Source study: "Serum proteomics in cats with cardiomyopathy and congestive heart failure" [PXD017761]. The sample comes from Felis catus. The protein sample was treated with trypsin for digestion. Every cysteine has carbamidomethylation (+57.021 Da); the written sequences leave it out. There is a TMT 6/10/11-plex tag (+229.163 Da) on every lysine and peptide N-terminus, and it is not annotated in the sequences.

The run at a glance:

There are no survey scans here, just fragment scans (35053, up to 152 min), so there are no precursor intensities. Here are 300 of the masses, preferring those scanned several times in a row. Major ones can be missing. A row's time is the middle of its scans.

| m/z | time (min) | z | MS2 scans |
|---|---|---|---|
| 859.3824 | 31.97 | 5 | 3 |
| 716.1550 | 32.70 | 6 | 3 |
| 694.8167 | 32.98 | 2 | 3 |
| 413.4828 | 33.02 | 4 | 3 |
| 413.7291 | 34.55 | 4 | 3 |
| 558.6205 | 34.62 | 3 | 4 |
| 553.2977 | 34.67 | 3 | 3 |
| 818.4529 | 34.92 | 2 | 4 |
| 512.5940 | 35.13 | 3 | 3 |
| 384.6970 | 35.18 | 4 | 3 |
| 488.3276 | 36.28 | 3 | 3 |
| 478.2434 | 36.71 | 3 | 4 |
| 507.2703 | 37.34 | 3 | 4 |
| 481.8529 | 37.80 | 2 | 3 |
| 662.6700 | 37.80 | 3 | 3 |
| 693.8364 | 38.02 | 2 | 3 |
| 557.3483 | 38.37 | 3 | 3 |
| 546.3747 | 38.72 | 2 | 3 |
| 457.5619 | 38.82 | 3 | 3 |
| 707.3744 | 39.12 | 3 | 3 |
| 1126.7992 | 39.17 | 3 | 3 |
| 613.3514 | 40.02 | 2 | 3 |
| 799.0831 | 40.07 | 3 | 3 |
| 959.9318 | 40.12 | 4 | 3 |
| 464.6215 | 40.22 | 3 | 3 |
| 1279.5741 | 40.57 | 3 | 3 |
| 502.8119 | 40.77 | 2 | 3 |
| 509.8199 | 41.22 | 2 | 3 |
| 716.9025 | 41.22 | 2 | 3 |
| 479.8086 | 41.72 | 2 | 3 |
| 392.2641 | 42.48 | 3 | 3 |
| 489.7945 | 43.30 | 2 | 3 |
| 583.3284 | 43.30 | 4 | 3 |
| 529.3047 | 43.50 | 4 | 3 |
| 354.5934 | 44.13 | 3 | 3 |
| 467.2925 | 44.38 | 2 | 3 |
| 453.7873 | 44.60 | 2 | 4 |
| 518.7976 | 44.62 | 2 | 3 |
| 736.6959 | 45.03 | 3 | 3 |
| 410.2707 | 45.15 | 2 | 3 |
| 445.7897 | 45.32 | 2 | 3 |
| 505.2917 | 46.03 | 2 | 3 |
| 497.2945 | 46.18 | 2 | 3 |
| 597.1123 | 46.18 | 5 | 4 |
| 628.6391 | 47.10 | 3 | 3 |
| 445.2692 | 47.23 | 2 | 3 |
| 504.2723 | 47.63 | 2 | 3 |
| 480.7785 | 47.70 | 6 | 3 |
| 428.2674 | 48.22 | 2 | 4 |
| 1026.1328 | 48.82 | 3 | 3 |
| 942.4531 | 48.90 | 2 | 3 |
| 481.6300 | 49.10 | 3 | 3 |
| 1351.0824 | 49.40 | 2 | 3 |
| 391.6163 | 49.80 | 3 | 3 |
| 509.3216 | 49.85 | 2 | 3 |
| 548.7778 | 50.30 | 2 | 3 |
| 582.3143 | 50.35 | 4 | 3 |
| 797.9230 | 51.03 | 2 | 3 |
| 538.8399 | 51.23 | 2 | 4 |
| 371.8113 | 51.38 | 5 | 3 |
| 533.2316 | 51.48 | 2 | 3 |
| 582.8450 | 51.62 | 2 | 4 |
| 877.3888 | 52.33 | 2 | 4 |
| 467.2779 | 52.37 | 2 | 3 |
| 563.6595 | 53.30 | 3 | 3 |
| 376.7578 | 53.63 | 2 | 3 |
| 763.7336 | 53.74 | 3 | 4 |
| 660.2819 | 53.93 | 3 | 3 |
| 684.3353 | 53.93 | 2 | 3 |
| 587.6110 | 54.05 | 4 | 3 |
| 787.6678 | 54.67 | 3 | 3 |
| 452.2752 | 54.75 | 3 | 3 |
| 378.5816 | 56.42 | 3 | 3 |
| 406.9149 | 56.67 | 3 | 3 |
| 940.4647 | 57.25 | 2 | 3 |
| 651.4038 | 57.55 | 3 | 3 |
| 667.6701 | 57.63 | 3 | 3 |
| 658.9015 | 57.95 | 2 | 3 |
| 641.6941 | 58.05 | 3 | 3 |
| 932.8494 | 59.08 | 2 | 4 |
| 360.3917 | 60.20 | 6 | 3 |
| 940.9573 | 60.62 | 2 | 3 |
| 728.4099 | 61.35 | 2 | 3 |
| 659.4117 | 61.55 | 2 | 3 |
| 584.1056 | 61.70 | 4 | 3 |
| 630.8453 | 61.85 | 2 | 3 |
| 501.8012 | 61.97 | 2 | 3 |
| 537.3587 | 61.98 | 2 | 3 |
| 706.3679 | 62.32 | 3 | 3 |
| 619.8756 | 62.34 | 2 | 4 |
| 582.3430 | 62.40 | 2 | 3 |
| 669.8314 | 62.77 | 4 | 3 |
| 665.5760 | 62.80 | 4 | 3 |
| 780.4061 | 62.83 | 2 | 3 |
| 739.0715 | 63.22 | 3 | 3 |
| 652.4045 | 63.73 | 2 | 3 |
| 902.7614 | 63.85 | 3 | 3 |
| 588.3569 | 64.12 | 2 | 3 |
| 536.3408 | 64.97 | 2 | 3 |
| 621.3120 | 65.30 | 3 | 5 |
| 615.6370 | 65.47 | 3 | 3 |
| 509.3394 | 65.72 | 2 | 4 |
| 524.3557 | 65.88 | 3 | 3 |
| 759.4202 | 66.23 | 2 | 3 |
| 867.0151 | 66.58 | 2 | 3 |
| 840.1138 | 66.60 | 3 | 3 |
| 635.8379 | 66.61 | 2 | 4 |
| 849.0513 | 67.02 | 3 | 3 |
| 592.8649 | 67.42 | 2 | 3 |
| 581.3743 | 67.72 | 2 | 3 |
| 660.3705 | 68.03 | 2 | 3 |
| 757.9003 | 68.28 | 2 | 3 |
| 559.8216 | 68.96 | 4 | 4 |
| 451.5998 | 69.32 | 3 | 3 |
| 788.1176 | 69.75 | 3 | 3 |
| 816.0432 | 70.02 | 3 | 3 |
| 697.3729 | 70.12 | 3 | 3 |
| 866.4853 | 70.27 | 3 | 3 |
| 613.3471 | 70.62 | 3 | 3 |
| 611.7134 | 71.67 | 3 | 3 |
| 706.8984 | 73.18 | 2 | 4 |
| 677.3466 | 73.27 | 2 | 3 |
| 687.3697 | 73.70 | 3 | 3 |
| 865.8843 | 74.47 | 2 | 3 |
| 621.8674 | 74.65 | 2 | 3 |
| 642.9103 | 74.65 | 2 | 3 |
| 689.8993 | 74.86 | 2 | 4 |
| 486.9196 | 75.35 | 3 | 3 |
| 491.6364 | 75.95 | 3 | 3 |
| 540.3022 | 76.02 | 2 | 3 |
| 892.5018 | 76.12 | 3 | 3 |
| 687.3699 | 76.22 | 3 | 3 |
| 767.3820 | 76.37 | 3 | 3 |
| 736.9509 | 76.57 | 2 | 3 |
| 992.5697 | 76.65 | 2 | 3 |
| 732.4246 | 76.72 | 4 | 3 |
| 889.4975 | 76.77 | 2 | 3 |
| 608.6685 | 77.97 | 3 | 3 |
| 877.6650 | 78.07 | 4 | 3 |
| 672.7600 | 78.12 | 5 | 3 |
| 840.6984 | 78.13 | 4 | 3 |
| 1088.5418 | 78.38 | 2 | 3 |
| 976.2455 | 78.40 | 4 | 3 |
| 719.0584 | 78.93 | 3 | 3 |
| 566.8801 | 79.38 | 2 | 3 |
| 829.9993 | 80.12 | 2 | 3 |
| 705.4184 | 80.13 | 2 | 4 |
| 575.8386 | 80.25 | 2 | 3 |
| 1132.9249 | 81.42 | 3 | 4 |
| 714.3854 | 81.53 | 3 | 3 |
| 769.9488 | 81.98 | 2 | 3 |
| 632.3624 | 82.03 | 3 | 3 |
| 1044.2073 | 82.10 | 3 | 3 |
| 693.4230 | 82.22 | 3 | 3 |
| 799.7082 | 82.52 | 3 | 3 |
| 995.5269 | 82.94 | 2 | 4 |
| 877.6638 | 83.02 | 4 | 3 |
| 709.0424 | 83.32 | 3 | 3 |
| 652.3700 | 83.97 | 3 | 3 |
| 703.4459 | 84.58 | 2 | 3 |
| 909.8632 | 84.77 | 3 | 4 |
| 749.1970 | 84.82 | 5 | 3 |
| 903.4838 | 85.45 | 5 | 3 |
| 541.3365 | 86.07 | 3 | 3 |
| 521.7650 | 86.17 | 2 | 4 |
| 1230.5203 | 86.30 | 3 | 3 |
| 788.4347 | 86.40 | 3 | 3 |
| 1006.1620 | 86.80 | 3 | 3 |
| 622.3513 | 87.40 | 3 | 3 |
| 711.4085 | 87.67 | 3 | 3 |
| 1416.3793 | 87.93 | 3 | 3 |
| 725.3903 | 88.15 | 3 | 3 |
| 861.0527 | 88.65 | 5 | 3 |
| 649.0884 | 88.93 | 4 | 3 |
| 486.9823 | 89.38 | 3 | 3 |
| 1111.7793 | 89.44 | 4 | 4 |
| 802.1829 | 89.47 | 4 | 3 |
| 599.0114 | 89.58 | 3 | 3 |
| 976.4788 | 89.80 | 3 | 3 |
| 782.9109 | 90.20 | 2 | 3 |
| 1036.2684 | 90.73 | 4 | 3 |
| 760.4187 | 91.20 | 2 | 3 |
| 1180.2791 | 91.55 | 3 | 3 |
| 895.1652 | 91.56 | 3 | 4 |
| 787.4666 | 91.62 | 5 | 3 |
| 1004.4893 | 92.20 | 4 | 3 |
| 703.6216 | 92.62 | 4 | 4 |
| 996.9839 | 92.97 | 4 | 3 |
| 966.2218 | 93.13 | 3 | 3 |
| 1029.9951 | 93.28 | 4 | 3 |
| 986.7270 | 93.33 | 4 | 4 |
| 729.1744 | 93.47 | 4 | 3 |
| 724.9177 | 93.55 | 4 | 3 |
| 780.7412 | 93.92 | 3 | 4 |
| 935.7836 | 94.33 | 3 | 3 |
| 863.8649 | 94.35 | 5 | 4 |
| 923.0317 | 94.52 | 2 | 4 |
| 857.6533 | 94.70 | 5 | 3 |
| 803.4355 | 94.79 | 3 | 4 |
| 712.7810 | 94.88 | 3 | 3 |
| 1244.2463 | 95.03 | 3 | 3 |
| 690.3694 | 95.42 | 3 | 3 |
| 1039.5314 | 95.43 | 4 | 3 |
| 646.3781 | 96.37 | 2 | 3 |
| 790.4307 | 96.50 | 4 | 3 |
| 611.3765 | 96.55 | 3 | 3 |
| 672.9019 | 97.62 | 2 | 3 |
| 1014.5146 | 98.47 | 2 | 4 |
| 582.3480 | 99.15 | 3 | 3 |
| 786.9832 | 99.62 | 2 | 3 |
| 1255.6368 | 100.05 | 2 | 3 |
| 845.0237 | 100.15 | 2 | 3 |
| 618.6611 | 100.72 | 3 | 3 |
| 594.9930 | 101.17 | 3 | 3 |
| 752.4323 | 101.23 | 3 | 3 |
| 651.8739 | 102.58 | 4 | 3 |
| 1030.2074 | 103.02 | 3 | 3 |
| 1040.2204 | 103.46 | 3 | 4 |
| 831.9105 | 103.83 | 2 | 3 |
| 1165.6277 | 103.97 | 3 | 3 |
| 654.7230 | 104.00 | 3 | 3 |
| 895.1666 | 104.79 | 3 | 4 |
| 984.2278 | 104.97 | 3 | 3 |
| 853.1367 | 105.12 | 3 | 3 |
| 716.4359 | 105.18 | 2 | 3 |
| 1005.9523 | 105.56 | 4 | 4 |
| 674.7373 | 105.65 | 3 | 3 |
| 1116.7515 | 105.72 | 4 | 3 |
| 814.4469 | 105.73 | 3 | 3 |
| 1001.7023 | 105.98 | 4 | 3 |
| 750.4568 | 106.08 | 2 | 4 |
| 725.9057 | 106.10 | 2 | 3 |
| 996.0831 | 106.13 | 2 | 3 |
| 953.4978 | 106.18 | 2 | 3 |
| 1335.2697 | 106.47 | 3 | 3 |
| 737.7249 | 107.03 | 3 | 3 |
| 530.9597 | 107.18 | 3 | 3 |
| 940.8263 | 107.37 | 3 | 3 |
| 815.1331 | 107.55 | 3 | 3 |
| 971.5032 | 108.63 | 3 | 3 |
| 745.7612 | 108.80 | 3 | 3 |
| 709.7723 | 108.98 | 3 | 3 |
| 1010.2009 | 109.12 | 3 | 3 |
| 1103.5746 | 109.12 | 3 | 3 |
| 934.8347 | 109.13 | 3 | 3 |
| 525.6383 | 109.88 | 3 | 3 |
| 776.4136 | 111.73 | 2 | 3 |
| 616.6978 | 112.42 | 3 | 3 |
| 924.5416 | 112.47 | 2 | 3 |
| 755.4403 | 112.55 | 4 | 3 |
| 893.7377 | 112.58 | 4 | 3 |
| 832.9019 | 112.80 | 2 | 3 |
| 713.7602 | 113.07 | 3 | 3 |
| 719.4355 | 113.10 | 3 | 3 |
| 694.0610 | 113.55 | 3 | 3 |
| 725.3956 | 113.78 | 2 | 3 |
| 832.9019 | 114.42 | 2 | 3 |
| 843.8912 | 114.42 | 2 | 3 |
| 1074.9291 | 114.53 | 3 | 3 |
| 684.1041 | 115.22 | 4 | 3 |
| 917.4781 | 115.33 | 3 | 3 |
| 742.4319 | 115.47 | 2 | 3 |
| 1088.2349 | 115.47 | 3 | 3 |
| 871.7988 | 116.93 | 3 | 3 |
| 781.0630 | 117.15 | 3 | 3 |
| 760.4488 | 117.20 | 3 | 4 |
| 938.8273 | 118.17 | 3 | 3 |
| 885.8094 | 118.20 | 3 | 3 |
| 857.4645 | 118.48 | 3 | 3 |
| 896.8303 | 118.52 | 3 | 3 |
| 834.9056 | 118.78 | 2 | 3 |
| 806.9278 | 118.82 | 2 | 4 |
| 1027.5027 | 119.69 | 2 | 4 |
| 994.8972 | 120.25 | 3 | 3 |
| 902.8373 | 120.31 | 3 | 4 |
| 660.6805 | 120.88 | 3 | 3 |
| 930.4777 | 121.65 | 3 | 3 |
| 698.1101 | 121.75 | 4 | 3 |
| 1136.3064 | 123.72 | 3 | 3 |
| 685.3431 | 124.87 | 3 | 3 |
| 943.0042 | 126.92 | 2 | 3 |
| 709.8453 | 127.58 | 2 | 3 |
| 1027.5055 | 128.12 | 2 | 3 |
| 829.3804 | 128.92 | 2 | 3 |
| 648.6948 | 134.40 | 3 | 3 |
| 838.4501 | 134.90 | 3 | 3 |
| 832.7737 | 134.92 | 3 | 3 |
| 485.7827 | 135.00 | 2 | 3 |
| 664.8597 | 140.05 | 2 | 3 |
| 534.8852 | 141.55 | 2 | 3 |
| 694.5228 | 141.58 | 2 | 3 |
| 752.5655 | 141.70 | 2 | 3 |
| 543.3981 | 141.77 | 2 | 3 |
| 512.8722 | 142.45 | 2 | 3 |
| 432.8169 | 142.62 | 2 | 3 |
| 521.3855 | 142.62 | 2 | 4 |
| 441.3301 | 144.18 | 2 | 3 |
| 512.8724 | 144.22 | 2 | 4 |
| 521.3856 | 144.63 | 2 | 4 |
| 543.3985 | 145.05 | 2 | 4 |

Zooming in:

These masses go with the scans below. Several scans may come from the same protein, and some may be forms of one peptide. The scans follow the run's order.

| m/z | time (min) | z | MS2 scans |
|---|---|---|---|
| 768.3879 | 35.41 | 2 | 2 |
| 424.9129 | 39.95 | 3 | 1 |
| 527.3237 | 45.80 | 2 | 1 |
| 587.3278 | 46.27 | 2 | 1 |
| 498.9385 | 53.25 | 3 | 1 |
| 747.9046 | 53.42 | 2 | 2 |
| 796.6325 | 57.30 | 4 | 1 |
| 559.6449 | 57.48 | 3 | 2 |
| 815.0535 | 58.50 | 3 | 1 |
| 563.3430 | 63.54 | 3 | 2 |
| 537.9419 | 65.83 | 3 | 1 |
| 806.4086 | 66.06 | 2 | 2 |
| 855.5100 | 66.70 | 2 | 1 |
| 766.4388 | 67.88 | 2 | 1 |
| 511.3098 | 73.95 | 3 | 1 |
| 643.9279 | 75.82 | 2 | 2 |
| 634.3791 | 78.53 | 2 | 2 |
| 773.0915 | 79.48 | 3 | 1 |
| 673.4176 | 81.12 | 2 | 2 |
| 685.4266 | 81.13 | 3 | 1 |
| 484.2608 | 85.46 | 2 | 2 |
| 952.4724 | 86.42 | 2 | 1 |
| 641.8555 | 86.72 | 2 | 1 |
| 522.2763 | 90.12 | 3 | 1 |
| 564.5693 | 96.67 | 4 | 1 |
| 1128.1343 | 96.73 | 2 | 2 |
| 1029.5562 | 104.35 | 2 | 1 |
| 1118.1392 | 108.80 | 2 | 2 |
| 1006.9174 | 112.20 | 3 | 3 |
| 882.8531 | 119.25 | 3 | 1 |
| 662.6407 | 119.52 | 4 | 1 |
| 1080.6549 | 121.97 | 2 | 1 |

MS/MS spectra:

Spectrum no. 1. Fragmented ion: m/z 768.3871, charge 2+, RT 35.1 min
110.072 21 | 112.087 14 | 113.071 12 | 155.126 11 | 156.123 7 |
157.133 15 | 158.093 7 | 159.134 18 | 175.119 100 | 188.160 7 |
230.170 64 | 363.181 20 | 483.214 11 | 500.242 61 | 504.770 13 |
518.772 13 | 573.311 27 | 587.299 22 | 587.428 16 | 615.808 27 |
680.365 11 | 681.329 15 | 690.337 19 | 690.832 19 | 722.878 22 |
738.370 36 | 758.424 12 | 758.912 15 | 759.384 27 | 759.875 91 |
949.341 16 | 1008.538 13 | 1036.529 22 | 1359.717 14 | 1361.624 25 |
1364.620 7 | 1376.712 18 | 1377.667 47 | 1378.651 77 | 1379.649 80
Fragment assignments:
175.119 y1
759.875 precursor-NH3^2
230.170 cleaved tag
500.242 y4
759.384 precursor-H2O^2
615.808 b6^2
587.299 b5^2
1036.529 b4
110.072 imm H
363.181 y3
587.428 b1
949.341 y7
681.329 b7^2
112.087 imm R-NH3
1008.538 a4
518.772 b4^2
483.214 y4-NH3
158.093 y1-NH3
Sequence: KCCEHGMR, high

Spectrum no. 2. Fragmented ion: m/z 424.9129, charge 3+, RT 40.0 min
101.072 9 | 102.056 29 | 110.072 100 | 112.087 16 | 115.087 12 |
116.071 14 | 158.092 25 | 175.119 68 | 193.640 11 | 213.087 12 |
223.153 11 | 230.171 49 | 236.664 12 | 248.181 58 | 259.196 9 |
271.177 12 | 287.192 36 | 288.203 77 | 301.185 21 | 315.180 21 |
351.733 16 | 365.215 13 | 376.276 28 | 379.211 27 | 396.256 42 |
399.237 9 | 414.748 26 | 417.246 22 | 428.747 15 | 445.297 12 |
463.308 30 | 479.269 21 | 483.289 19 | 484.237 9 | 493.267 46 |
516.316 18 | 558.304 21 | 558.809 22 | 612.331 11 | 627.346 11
Fragment assignments:
288.203 y2
175.119 y1
230.171 cleaved tag
493.267 b6^2
102.056 imm E
379.211 b4^2
158.092 y1-NH3
417.246 y3
315.180 b3^2
483.289 b2-NH3
516.316 y4
112.087 imm R-NH3
428.747 b5^2
271.177 y2-NH3
627.346 y5-NH3
193.640 b1^2
612.331 b3-NH3
399.237 y3-H2O
101.072 imm Q
Sequence: RNEQVEIR, high

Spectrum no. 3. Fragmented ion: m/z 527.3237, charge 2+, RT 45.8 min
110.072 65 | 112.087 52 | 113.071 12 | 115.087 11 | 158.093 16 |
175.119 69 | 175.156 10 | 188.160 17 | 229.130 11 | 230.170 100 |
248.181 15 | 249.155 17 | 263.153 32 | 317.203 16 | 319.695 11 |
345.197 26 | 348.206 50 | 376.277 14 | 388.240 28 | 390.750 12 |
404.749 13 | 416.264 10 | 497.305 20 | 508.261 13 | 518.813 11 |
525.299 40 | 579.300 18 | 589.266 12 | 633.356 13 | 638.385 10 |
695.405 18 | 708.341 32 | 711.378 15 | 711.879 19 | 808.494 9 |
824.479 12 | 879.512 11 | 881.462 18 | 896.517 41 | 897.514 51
Fragment assignments:
230.170 cleaved tag
175.119 y1
110.072 imm H
112.087 imm R-NH3
348.206 b5^2
525.299 b3
388.240 b2
497.305 a3
695.405 b5
158.093 y1-NH3
317.203 b1
404.749 b6^2
518.813 precursor-NH3^2
319.695 b4^2
229.130 y2-NH3
638.385 b4
416.264 y4
808.494 b6
Sequence: SAHLGLAR, high

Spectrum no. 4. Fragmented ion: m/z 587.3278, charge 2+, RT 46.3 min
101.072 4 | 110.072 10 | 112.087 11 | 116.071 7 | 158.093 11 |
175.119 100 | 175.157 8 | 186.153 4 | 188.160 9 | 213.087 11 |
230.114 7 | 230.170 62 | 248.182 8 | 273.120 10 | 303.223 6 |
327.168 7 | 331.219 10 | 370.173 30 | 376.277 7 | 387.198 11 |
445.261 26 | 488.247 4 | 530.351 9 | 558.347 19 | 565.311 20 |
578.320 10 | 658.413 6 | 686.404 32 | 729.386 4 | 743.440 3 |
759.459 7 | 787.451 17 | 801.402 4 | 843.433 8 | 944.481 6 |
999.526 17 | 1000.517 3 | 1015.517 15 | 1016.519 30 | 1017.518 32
Fragment assignments:
175.119 y1
230.170 cleaved tag
686.404 b4
370.173 y3-NH3
445.261 b2
558.347 b3
787.451 b5
999.526 b7
158.093 y1-NH3
112.087 imm R-NH3
387.198 y3
213.087 int. PD
331.219 b1
273.120 y2-NH3
578.320 precursor-H2O^2
530.351 a3
843.433 y7
230.114 int. QT
327.168 int. QTP
759.459 a5
658.413 a4
303.223 a1
101.072 imm Q
729.386 y6
488.247 y4
Sequence: TNLQTPDR, high

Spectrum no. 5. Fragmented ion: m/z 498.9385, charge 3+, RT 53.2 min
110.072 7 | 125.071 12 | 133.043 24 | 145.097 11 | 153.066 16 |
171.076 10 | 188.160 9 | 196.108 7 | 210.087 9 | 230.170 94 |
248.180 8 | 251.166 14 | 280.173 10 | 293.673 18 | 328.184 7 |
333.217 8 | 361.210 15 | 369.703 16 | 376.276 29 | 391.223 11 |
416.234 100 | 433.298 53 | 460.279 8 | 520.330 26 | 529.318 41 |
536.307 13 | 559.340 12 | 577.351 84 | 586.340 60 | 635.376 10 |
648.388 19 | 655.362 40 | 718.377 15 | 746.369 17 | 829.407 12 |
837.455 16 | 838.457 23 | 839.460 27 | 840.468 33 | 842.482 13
Fragment assignments:
416.234 b2
230.170 cleaved tag
577.351 y4
586.340 b4
433.298 y2
529.318 b3
376.276 y1
520.330 y3
133.043 imm C(cam)
648.388 y5
746.369 b5
718.377 a5
559.340 y4-H2O
829.407 b6-H2O
280.173 y4-H2O^2
Sequence: ADIGCTAGSGK, high

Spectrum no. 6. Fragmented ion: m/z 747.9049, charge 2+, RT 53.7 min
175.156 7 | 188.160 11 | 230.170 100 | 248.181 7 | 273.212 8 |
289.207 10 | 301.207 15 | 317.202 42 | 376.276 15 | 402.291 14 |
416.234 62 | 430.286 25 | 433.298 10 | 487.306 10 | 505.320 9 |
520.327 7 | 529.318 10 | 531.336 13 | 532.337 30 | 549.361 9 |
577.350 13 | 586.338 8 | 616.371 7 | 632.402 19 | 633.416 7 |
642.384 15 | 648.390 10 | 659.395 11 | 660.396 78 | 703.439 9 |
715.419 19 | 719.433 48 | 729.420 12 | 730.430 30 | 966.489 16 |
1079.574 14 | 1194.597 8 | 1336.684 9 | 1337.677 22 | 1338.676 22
The same neutral mass as scan 5, at another charge and at about the same time. Recurring here: scan 5's b2, b3, b4, y1, y2, y3, y4 and y5.
Fragment assignments:
230.170 cleaved tag
416.234 b2
966.489 y8
301.207 b1
376.276 y1
1079.574 y9
577.350 y4
433.298 y2
648.390 y5
529.318 b3
273.212 a1
586.338 b4
1194.597 y10
520.327 y3
Sequence: ADIGCTAGSGK, high

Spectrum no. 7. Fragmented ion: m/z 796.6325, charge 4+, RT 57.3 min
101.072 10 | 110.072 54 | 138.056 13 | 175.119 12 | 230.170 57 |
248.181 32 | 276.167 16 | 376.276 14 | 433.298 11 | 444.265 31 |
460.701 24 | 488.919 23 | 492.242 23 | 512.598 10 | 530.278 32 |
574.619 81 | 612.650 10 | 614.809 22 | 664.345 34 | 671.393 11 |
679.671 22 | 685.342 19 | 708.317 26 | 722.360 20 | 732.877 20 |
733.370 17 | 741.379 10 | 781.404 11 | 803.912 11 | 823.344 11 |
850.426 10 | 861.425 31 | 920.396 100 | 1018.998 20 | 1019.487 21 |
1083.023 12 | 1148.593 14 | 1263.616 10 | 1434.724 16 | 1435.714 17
Fragment assignments:
920.396 y8
574.619 b14^3
230.170 cleaved tag
110.072 imm H
664.345 b10^2
530.278 b3
861.425 b14^2
708.317 y6
460.701 y8^2
492.242 y4
488.919 b11^3
679.671 b17^3
614.809 b9^2
722.360 b18^3
1018.998 b17^2
732.877 b11^2
276.167 y2
1083.023 b18^2
175.119 y1
803.912 b13^2
823.344 y7
512.598 b12^3
101.072 imm Q
Sequence: GQN[Deamidated]GVQREEVHAADLSDQVPDTDSETR, fairly high

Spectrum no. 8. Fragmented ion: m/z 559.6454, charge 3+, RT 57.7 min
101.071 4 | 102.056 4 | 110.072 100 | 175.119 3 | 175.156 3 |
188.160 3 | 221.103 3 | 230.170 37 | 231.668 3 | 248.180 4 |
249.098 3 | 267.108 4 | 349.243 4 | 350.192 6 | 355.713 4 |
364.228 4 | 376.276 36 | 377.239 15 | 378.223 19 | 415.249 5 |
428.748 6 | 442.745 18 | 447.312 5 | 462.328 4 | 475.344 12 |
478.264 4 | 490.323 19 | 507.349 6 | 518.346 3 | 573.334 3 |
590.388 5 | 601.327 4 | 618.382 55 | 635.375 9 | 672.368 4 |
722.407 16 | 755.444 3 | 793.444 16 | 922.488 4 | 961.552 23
Fragment assignments:
110.072 imm H
618.382 b3
230.170 cleaved tag
376.276 y1
490.323 b2
378.223 b4^2
442.745 b5^2
722.407 y4
793.444 y5
377.239 b1
475.344 y2
635.375 y3
590.388 a3
349.243 a1
478.264 b6^2
922.488 y6
102.056 imm E
267.108 int. HE
101.071 imm Q
462.328 a2
249.098 int. HE-H2O
755.444 b4
Sequence: FIQHEASCVK, high

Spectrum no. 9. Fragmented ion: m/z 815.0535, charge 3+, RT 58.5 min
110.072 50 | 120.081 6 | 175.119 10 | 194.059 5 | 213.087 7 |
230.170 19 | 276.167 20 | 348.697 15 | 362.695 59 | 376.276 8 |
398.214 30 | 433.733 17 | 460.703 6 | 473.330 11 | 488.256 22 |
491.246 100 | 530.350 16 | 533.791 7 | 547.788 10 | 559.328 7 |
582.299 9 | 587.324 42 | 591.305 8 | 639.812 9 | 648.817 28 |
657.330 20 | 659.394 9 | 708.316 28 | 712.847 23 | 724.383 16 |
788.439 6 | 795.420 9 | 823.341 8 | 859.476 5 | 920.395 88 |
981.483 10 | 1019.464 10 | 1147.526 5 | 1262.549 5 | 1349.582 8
Relative to scan 7, this peptide measures about 740.36 Da lighter. The peaks in common include that scan's y1, y2, y6, y7, y8 and y8^2. Shifted by that mass, divided by the ion's charge: that scan's b11^2 to 362.695 (b4^2 here), b13^2 to 433.733 (b6^2 here), b14^2 to 491.246 (b7^2 here), b17^2 to 648.817 (b10^2 here), b18^2 to 712.847 (b11^2 here).
Fragment assignments:
491.246 b7^2
920.395 y8
362.695 b4^2
110.072 imm H
587.324 b3
398.214 b5^2
708.316 y6
648.817 b10^2
712.847 b11^2
488.256 b2
276.167 y2
230.170 cleaved tag
433.733 b6^2
724.383 b4
547.788 b8^2
175.119 y1
981.483 b7
1019.464 y9
795.420 b5
582.299 b9-H2O^2
639.812 b10-H2O^2
591.305 b9^2
1349.582 y12
823.341 y7
213.087 int. PD
559.328 a3
460.703 y8^2
1262.549 y11
1147.526 y10
Sequence: EEVHAADLSDQVPDTDSETR, high

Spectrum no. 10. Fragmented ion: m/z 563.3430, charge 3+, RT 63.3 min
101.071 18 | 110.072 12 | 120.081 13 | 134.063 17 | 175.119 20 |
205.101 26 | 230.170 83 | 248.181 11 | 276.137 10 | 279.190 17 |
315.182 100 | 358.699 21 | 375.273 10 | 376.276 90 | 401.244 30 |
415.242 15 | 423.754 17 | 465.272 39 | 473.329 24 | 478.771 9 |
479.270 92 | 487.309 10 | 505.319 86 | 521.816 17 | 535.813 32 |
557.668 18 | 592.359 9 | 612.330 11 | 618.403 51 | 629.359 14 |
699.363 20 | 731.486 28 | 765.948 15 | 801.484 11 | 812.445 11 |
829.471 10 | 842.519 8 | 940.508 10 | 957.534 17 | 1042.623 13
Fragment assignments:
315.182 b3^2
479.270 b6^2
376.276 y1
505.319 y2
230.170 cleaved tag
618.403 y3
535.813 b7^2
731.486 y4
358.699 b4^2
699.363 b4-NH3
101.071 imm Q
557.668 precursor-NH3^3
957.534 b6
415.242 b5^2
629.359 b3
812.445 b5-NH3
801.484 a5
612.330 b3-NH3
487.309 y2-H2O
829.471 b5
940.508 b6-NH3
592.359 b8^2
842.519 y5-NH3
Sequence: RQDSLQLIEK, high

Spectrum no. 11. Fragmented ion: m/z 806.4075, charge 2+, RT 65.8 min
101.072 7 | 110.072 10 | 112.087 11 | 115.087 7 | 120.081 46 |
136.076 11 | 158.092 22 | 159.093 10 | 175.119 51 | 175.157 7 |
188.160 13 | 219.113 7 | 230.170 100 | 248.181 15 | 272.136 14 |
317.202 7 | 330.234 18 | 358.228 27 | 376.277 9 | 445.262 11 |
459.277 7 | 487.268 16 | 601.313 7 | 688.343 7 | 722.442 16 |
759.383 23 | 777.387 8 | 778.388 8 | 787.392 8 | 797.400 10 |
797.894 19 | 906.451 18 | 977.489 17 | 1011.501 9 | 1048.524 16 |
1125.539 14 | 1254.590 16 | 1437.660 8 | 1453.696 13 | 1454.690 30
Fragment assignments:
230.170 cleaved tag
175.119 y1
120.081 imm F
358.228 b1
759.383 b5
158.092 y1-NH3
797.894 precursor-NH3^2
906.451 b6
330.234 a1
977.489 b7
1254.590 y11
487.268 b2
1048.524 b8
1125.539 y10
272.136 y2-NH3
112.087 imm R-NH3
797.400 precursor-H2O^2
1011.501 y9
459.277 a2
601.313 b3
688.343 b4
219.113 int. AF
101.072 imm Q
Sequence: QENSAFAAFQNR, high

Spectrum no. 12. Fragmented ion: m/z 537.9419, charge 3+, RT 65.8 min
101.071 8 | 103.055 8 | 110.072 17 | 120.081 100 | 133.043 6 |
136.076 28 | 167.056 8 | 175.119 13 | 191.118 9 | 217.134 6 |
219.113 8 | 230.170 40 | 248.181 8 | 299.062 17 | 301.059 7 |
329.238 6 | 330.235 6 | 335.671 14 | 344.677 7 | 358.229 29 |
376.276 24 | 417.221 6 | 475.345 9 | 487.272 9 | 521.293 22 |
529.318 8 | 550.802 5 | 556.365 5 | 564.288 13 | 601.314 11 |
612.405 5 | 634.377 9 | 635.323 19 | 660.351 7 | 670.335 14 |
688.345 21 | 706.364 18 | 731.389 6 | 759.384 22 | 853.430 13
The same neutral mass as scan 11, at another charge and at about the same time. Recurring here: scan 11's b1, b2, b3, b4, b5 and y1.
Fragment assignments:
120.081 imm F
230.170 cleaved tag
358.229 b1
759.384 b5
688.345 b4
635.323 y5
706.364 y6
670.335 b4-H2O
175.119 y1
564.288 y4
853.430 y7
601.314 b3
191.118 int. AF-CO
487.272 b2
101.071 imm Q
219.113 int. AF
660.351 a4
417.221 y3
330.235 a1
731.389 a5
Sequence: QENSAFAAFQNR, high

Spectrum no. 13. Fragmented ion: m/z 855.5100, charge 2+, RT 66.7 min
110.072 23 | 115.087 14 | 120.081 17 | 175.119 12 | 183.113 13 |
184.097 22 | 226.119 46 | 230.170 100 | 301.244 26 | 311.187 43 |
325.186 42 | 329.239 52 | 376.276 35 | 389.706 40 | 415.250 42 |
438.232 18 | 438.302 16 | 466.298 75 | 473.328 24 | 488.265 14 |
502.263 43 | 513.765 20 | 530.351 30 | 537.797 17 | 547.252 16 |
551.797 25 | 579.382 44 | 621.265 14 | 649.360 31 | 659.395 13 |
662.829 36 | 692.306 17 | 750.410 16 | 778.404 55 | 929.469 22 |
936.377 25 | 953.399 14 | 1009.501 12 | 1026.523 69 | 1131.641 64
Fragment assignments:
230.170 cleaved tag
466.298 b2
1131.641 y8
329.239 b1
579.382 b3
376.276 y1
301.244 a1
110.072 imm H
438.302 a2
Sequence: VHLPGQQMTLK, fairly high

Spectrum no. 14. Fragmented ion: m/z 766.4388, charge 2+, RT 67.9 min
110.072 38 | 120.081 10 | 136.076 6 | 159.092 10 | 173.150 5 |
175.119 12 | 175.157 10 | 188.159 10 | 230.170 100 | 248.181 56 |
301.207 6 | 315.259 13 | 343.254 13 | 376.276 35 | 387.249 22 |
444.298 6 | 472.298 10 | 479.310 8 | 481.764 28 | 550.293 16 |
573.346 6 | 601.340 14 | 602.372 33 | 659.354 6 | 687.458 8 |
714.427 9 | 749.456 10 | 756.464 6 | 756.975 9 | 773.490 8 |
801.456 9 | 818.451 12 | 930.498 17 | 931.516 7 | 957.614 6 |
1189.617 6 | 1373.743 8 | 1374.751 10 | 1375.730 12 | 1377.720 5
Fragment assignments:
230.170 cleaved tag
376.276 y1
602.372 y3
930.498 b6
601.340 b3
343.254 b1
315.259 a1
818.451 y5
472.298 b2
801.456 b5
714.427 b4
444.298 a2
1189.617 y8
573.346 a3
Sequence: IEELSEPEK, high

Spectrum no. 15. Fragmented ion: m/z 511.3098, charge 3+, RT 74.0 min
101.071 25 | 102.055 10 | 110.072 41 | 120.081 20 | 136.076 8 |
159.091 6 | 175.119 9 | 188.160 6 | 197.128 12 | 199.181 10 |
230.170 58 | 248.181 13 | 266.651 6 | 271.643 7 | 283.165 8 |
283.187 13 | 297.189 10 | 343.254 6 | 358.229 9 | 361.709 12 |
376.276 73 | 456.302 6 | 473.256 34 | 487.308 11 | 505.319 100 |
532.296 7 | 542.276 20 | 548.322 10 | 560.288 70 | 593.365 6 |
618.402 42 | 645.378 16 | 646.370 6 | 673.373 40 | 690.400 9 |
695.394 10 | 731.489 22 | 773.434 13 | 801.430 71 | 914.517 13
Relative to scan 10, this peptide measures about 156.10 Da lighter. The peaks in common include that scan's y1, y2, y3 and y4. Shifted by that mass: scan 10's b3 to 473.256 (b2 here), b5 to 673.373 (b4 here), b6 to 801.430 (b5 here).
Fragment assignments:
505.319 y2
376.276 y1
801.430 b5
560.288 b3
230.170 cleaved tag
618.402 y3
673.373 b4
473.256 b2
101.071 imm Q
731.489 y4
542.276 b3-H2O
645.378 a4
914.517 b6
773.434 a5
487.308 y2-H2O
102.055 imm E
358.229 b1
532.296 a3
Sequence: QDSLQLIEK, high

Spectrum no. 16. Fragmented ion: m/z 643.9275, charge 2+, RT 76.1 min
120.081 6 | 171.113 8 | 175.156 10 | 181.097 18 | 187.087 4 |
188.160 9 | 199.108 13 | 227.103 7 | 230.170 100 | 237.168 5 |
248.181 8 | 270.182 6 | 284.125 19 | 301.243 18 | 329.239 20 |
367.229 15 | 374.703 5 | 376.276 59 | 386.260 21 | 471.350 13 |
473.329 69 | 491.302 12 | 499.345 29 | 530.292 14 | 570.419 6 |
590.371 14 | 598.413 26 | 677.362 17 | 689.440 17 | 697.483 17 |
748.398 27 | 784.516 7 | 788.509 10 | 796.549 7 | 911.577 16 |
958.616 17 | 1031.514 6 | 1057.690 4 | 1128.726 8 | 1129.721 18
Fragment assignments:
230.170 cleaved tag
376.276 y1
499.345 b3
598.413 b4
386.260 b2
329.239 b1
301.243 a1
689.440 y4
697.483 b5
958.616 y7
911.577 b7
590.371 y3
471.350 a3
491.302 y2
788.509 y5
171.113 int. GL
796.549 b6
270.182 int. GLV
570.419 a4
Sequence: VGLVVVDK, high

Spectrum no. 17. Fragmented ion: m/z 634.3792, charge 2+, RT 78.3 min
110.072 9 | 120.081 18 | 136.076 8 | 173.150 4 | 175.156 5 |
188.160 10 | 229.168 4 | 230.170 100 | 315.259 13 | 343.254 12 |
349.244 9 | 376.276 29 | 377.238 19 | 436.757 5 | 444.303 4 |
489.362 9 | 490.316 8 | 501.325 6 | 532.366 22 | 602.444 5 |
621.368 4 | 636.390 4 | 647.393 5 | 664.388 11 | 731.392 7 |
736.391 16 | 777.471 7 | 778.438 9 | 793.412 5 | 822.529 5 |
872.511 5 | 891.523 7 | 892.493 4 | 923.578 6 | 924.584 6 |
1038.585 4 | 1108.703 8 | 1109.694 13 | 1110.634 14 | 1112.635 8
Fragment assignments:
230.170 cleaved tag
376.276 y1
532.366 y3
377.238 b1
120.081 imm F
736.391 b4
778.438 y5
349.244 a1
891.523 y6
793.412 b5
647.393 y4
892.493 b6
621.368 b3
Sequence: FIMDGVK, high

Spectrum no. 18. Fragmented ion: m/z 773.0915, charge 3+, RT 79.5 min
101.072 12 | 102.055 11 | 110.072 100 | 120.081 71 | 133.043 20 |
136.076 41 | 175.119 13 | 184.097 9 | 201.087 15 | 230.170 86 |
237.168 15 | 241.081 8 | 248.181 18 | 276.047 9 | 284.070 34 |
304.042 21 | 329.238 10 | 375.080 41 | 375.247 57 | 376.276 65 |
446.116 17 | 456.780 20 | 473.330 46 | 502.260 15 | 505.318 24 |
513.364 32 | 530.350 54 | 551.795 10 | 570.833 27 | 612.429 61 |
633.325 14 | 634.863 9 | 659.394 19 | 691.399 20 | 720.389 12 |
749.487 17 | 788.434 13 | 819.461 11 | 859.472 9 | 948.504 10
Fragment assignments:
110.072 imm H
230.170 cleaved tag
376.276 y1
612.429 b4
375.247 b5^2
136.076 imm Y
513.364 b3
570.833 b8^2
505.318 y2
691.399 y3
456.780 b6^2
749.487 b5
101.072 imm Q
819.461 y4
102.055 imm E
329.238 b1
948.504 y5
634.863 b9^2
Sequence: VIAVHYLDQTEQWEK, high

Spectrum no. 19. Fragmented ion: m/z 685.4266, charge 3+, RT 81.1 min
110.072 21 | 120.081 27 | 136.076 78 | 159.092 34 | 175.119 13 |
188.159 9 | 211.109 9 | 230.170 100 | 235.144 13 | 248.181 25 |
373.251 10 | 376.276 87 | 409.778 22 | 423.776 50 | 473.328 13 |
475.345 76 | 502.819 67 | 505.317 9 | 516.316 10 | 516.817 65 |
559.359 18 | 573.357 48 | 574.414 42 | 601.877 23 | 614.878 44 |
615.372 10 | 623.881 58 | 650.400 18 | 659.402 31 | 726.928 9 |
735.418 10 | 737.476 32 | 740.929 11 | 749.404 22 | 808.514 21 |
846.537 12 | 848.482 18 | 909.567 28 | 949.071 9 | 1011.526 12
Fragment assignments:
230.170 cleaved tag
376.276 y1
136.076 imm Y
475.345 y2
502.819 y7-H2O^2
516.817 b5^2
623.881 b7^2
423.776 b4^2
573.357 b6^2
614.878 b7-H2O^2
574.414 y3
159.092 imm W
737.476 y4
659.402 b8^2
909.567 y6
808.514 y5
650.400 b8-H2O^2
846.537 b4
740.929 b9^2
373.251 b3^2
615.372 b7-NH3^2
Sequence: KASTWLTAYVVK, high

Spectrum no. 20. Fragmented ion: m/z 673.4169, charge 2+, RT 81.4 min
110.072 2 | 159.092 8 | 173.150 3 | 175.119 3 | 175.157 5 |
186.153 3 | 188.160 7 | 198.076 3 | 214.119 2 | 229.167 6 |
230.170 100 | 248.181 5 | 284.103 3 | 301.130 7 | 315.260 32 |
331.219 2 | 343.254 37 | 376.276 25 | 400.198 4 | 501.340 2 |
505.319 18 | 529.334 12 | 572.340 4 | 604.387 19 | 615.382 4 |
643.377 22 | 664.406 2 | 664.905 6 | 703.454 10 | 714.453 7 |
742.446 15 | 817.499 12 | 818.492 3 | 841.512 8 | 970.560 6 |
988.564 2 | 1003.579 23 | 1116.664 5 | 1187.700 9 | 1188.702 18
Fragment assignments:
230.170 cleaved tag
343.254 b1
315.260 a1
376.276 y1
1003.579 y6
643.377 b3
604.387 y3
505.319 y2
742.446 b4
817.499 y5
529.334 b2
703.454 y4
841.512 b5
159.092 imm W
301.130 int. WN
714.453 a4
664.905 precursor-NH3^2
970.560 b6
400.198 int. WNV
615.382 a3
214.119 int. NV
664.406 precursor-H2O^2
501.340 a2
Sequence: IWNVVEK, high

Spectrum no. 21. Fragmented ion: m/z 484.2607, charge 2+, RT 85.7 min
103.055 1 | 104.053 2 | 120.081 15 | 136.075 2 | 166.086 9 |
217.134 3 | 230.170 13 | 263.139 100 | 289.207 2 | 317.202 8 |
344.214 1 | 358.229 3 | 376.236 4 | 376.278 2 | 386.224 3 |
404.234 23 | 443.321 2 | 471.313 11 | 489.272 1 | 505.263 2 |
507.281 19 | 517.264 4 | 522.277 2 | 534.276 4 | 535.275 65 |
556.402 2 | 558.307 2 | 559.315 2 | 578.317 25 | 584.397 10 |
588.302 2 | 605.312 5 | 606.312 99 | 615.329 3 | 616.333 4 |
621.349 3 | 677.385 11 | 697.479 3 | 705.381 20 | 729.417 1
Fragment assignments:
263.139 y2
606.312 b4
535.275 b3
578.317 a4
404.234 b2
705.381 b5
507.281 a3
120.081 imm F
230.170 cleaved tag
677.385 a5
166.086 y1
317.202 b1
517.264 b3-H2O
376.236 a2
386.224 b2-H2O
289.207 a1
104.053 imm M
588.302 b4-H2O
Sequence: SSMAVPF, high

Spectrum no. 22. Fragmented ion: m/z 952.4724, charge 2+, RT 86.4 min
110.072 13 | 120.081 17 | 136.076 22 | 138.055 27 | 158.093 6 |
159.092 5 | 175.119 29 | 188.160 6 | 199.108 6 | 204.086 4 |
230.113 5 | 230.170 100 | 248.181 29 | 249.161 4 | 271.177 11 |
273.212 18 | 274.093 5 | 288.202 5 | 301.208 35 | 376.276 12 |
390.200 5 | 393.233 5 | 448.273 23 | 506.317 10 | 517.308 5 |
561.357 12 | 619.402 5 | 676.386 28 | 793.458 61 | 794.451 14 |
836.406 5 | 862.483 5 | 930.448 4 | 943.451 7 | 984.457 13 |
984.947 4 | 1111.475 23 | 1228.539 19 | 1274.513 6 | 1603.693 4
Fragment assignments:
230.170 cleaved tag
793.458 y6
301.208 b1
175.119 y1
676.386 b4
448.273 b2
1111.475 b7
136.076 imm Y
1228.539 y9
273.212 a1
120.081 imm F
561.357 b3
271.177 y2-NH3
943.451 precursor-H2O^2
158.093 y1-NH3
1274.513 b8
836.406 b5
288.202 y2
230.113 int. TQ
517.308 y4
1603.693 y12
Sequence: AFLDCCN[Deamidated]YITQLR, high

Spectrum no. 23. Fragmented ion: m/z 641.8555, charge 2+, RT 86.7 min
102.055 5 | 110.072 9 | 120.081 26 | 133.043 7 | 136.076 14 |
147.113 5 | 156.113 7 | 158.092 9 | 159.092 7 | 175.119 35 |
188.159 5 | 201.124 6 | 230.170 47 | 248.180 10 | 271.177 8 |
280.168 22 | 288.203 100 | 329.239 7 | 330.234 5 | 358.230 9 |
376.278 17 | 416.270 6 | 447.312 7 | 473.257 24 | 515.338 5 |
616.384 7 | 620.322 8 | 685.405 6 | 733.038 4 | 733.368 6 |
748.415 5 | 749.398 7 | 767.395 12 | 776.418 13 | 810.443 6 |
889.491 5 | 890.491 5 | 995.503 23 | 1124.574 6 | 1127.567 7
Fragment assignments:
288.203 y2
230.170 cleaved tag
175.119 y1
120.081 imm F
473.257 b2
995.503 b6
767.395 b4
158.092 y1-NH3
358.230 b1
271.177 y2-NH3
620.322 b3
330.234 a1
Sequence: QDFFIDLR, high

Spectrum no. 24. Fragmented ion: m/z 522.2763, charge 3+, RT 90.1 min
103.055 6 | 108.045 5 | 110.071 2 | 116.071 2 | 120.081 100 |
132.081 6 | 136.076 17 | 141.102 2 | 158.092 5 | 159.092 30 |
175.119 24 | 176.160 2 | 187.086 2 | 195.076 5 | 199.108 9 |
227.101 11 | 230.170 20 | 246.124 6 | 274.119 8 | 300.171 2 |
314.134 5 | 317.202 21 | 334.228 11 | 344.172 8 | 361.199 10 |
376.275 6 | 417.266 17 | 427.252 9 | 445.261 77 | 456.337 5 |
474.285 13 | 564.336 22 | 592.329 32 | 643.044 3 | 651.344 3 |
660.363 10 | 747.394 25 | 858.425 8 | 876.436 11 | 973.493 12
Fragment assignments:
120.081 imm F
445.261 b2
592.329 b3
159.092 imm W
747.394 y5
175.119 y1
564.336 a3
317.202 b1
230.170 cleaved tag
417.266 a2
474.285 y3
973.493 y7
227.101 int. PE
876.436 y6
660.363 y4
361.199 y2
199.108 int. PE-CO
427.252 b2-H2O
858.425 y6-H2O
344.172 y2-NH3
274.119 int. SW
246.124 int. SW-CO
314.134 int. PES
158.092 y1-NH3
300.171 int. WL
Sequence: SQFPESWLWR, high

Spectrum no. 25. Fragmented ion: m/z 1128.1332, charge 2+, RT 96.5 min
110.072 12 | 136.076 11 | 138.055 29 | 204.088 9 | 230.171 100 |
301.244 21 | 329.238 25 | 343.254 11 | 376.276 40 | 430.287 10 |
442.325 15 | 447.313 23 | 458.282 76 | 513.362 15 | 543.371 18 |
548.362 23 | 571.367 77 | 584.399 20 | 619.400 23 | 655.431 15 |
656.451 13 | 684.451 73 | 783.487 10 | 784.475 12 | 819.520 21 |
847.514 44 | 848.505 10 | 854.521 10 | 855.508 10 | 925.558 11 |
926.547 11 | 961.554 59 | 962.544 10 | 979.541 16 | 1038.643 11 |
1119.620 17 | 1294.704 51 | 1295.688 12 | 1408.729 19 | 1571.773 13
Fragment assignments:
230.171 cleaved tag
571.367 b3
458.282 b2
684.451 b4
961.554 b6
1294.704 y10
847.514 b5
376.276 y1
329.238 b1
447.313 y2
619.400 y4
548.362 y3
819.520 y6
301.244 a1
543.371 a3
1119.620 precursor-NH3^2
979.541 y7
656.451 a4
136.076 imm Y
430.287 a2
Sequence: VELLYNPAFCSLATAK, high

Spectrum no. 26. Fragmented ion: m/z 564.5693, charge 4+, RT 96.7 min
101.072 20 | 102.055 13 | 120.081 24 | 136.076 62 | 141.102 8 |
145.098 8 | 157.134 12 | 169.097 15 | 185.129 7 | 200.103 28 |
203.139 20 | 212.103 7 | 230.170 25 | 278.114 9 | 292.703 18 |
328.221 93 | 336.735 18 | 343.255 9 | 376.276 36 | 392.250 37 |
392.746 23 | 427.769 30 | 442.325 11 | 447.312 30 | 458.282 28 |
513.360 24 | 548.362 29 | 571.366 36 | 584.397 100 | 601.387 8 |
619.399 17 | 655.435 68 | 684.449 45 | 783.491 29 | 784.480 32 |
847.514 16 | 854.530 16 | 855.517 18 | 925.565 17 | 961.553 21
Same neutral mass as scan 25, at another charge and at about the same time. Recurring here: scan 25's b3, b4, b5, b6, y1, y2, y3 and y4.
Fragment assignments:
136.076 imm Y
684.449 b4
571.366 b3
376.276 y1
447.312 y2
548.362 y3
458.282 b2
230.170 cleaved tag
120.081 imm F
961.553 b6
619.399 y4
847.514 b5
102.055 imm E
601.387 y4-H2O
Sequence: VELLYNPAFCSLATAK, high

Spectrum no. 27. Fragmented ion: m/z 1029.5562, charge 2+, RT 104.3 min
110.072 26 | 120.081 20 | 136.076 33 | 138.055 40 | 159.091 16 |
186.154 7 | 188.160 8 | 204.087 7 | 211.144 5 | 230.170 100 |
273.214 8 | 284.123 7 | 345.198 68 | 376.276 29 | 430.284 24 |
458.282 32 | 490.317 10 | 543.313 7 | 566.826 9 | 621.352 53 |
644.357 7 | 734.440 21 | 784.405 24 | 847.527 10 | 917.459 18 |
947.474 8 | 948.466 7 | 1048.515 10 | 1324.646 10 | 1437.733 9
Fragment assignments:
230.170 cleaved tag
345.198 b1
621.352 b3
136.076 imm Y
458.282 b2
376.276 y1
784.405 b4
430.284 a2
734.440 y4
847.527 y5
1048.515 b6
490.317 y2
1324.646 b8
1437.733 b9
947.474 b5
Sequence: DIYYYTYLIMNK, high

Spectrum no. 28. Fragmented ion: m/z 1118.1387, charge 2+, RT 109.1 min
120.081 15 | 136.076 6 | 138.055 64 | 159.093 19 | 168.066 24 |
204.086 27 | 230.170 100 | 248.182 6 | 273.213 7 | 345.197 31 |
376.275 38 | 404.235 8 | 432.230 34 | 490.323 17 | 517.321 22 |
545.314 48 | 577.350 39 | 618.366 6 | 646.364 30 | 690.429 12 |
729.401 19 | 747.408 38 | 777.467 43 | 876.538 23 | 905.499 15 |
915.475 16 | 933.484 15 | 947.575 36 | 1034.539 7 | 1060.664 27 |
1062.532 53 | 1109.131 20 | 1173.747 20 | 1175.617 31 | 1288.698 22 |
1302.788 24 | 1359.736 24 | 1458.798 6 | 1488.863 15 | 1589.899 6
Fragment assignments:
230.170 cleaved tag
1062.532 b7
545.314 b3
777.467 y5
577.350 y3
376.275 y1
747.408 b5
947.575 y7
432.230 b2
1175.617 b8
345.197 b1
646.364 b4
1060.664 y8
1302.788 y10
1359.736 b10
876.538 y6
1288.698 b9
517.321 a3
1109.131 precursor-H2O^2
1173.747 y9
729.401 b5-H2O
159.093 imm W
490.323 y2
915.475 b6-H2O
905.499 a6
1488.863 y11
933.484 b6
690.429 y4
404.235 a2
1034.539 a7
1589.899 y12
1458.798 b11
618.366 a4
Sequence: DSITTWEILAVSLSNK, high

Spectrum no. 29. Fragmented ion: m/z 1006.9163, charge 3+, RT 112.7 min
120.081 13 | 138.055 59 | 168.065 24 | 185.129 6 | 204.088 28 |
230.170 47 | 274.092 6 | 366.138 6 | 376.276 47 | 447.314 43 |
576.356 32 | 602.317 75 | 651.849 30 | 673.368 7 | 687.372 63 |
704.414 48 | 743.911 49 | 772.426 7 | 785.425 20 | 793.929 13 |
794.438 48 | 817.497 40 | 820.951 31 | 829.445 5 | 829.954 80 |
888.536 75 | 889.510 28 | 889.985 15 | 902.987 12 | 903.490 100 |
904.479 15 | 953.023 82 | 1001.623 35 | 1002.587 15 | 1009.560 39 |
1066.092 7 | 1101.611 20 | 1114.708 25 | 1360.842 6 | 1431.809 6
Fragment assignments:
903.490 b12^2
953.023 b13^2
829.954 b11^2
602.317 b6^2
888.536 y6
687.372 b8^2
743.911 b9^2
704.414 y4
794.438 b10^2
376.276 y1
230.170 cleaved tag
447.314 y2
817.497 y5
1009.560 b14^2
1001.623 y7
576.356 y3
820.951 b11-H2O^2
651.849 b7^2
1114.708 y8
785.425 b10-H2O^2
120.081 imm F
1360.842 y10
185.129 int. AL
Sequence: ENEEKDVALTAFVLIALQEAK, high

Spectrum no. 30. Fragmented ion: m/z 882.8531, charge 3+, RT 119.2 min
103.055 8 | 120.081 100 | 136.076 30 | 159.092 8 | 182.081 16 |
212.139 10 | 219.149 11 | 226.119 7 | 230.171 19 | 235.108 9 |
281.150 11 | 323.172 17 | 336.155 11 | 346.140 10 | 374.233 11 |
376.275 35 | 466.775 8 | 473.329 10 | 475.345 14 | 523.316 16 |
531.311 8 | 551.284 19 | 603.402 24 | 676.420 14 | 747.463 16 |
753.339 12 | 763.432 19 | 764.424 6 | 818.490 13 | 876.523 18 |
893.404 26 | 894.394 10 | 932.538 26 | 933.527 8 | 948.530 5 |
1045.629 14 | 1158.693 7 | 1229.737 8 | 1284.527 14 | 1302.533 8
Fragment assignments:
120.081 imm F
376.275 y1
932.538 b7
603.402 y4
230.171 cleaved tag
763.432 y5
876.523 y6
747.463 b5
475.345 y2
1045.629 b8
676.420 b4
818.490 b6
235.108 int. FS
1229.737 b10
1158.693 b9
Sequence: VFSLAANLIAINSQVLCGAVK, high

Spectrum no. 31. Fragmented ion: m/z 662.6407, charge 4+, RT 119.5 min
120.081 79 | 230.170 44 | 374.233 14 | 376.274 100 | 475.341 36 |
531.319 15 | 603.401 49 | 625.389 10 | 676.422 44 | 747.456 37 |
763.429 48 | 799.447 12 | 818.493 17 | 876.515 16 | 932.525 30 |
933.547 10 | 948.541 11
Fragment assignments:
376.274 y1
120.081 imm F
603.401 y4
763.429 y5
676.422 b4
230.170 cleaved tag
747.456 b5
475.341 y2
818.493 b6
876.515 y6
Sequence: VFSLAANLIAINSQVLCGAVK picked at isotope +1, medium / VFSLAANLIAIN[Deamidated]SQVLCGAVK, very low

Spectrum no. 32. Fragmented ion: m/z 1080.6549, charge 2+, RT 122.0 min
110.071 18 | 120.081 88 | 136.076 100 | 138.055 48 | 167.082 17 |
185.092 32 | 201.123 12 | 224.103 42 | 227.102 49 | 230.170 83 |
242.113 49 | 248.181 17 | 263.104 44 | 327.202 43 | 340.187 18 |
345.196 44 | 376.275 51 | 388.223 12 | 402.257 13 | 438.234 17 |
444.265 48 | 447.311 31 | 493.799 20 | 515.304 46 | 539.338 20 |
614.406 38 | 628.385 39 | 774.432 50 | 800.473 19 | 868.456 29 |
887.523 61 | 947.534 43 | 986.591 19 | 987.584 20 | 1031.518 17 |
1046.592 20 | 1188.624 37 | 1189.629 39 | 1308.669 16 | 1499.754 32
Fragment assignments:
120.081 imm F
230.170 cleaved tag
376.275 y1
444.265 b2
515.304 b3
345.196 b1
947.534 b7
628.385 b4
447.311 y2
800.473 b6
Sequence: DVALTAFVLIALQEAK, high

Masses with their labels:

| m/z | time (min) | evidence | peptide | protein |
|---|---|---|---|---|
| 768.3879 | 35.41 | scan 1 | KCCEHGMR | Complement C3 (A0ABI8ASK7) |
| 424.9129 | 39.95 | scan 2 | RNEQVEIR | Complement C3 (A0ABI8ASK7) |
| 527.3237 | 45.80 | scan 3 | SAHLGLAR | Complement C3 (A0ABI8ASK7) |
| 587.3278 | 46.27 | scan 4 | TNLQTPDR | Complement C3 (A0ABI8ASK7) |
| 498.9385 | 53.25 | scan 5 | ADIGCTAGSGK | Complement C3 (A0ABI8ASK7) |
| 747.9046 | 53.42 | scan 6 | ADIGCTAGSGK | Complement C3 (A0ABI8ASK7) |
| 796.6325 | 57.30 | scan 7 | GQN[Deamidated]GVQREEVHAADLSDQVPDTDSETR | Complement C3 (A0ABI8ASK7) |
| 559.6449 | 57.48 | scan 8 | FIQHEASCVK | Complement C3 (A0ABI8ASK7) |
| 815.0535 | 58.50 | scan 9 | EEVHAADLSDQVPDTDSETR | Complement C3 (A0ABI8ASK7) |
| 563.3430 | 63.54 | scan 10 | RQDSLQLIEK | Complement C3 (A0ABI8ASK7) |
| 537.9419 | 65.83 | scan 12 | QENSAFAAFQNR | Complement C3 (A0ABI8ASK7) |
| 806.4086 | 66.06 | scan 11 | QENSAFAAFQNR | Complement C3 (A0ABI8ASK7) |
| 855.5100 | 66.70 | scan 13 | VHLPGQQMTLK | Complement C3 (A0ABI8ASK7) |
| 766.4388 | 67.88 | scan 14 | IEELSEPEK | Complement C3 (A0ABI8ASK7) |
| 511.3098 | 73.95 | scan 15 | QDSLQLIEK | Complement C3 (A0ABI8ASK7) |
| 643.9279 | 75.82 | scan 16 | VGLVVVDK | Complement C3 (A0ABI8ASK7) |
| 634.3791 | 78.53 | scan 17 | FIMDGVK | Complement C3 (A0ABI8ASK7) |
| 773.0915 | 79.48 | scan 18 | VIAVHYLDQTEQWEK | Complement C3 (A0ABI8ASK7) |
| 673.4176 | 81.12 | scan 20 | IWNVVEK | Complement C3 (A0ABI8ASK7) |
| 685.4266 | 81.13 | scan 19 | KASTWLTAYVVK | Complement C3 (A0ABI8ASK7) |
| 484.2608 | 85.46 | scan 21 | SSMAVPF | Complement C3 (A0ABI8ASK7) |
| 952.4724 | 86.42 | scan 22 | AFLDCCN[Deamidated]YITQLR | Complement C3 (A0ABI8ASK7) |
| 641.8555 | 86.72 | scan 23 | QDFFIDLR | Complement C3 (A0ABI8ASK7) |
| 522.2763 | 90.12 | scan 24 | SQFPESWLWR | Complement C3 (A0ABI8ASK7) |
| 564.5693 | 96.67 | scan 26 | VELLYNPAFCSLATAK | Complement C3 (A0ABI8ASK7) |
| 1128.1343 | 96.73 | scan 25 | VELLYNPAFCSLATAK | Complement C3 (A0ABI8ASK7) |
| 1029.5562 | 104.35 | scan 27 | DIYYYTYLIMNK | Complement C3 (A0ABI8ASK7) |
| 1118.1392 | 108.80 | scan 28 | DSITTWEILAVSLSNK | Complement C3 (A0ABI8ASK7) |
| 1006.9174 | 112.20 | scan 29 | ENEEKDVALTAFVLIALQEAK | Complement C3 (A0ABI8ASK7) |
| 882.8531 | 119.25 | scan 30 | VFSLAANLIAINSQVLCGAVK | Complement C3 (A0ABI8ASK7) |
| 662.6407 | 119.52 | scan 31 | VFSLAANLIAINSQVLCGAVK picked at isotope +1 (uncertain) | Complement C3 (A0ABI8ASK7) |
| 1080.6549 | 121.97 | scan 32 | DVALTAFVLIALQEAK | Complement C3 (A0ABI8ASK7) |

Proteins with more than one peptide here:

- Scans 1, 2, 3, 4, 5, 6, 7, 8, 9, 10, 11, 12, 13, 14, 15, 16, 17, 18, 19, 20, 21, 22, 23, 24, 25, 26, 27, 28, 29, 30, 31 and 32: 28 peptides of Complement C3 (C3, A0ABI8ASK7). These scans cover residues 487-498, 575-585, 594-601, 617-634, 651-658, 693-700, 714-736, 742-749, 766-784, 798-813, 828-835, 842-849, 865-880, 893-899, 921-927, 954-980, 1023-1037, 1043-1052, 1062-1106 and 1136-1156 of its 1741 residues.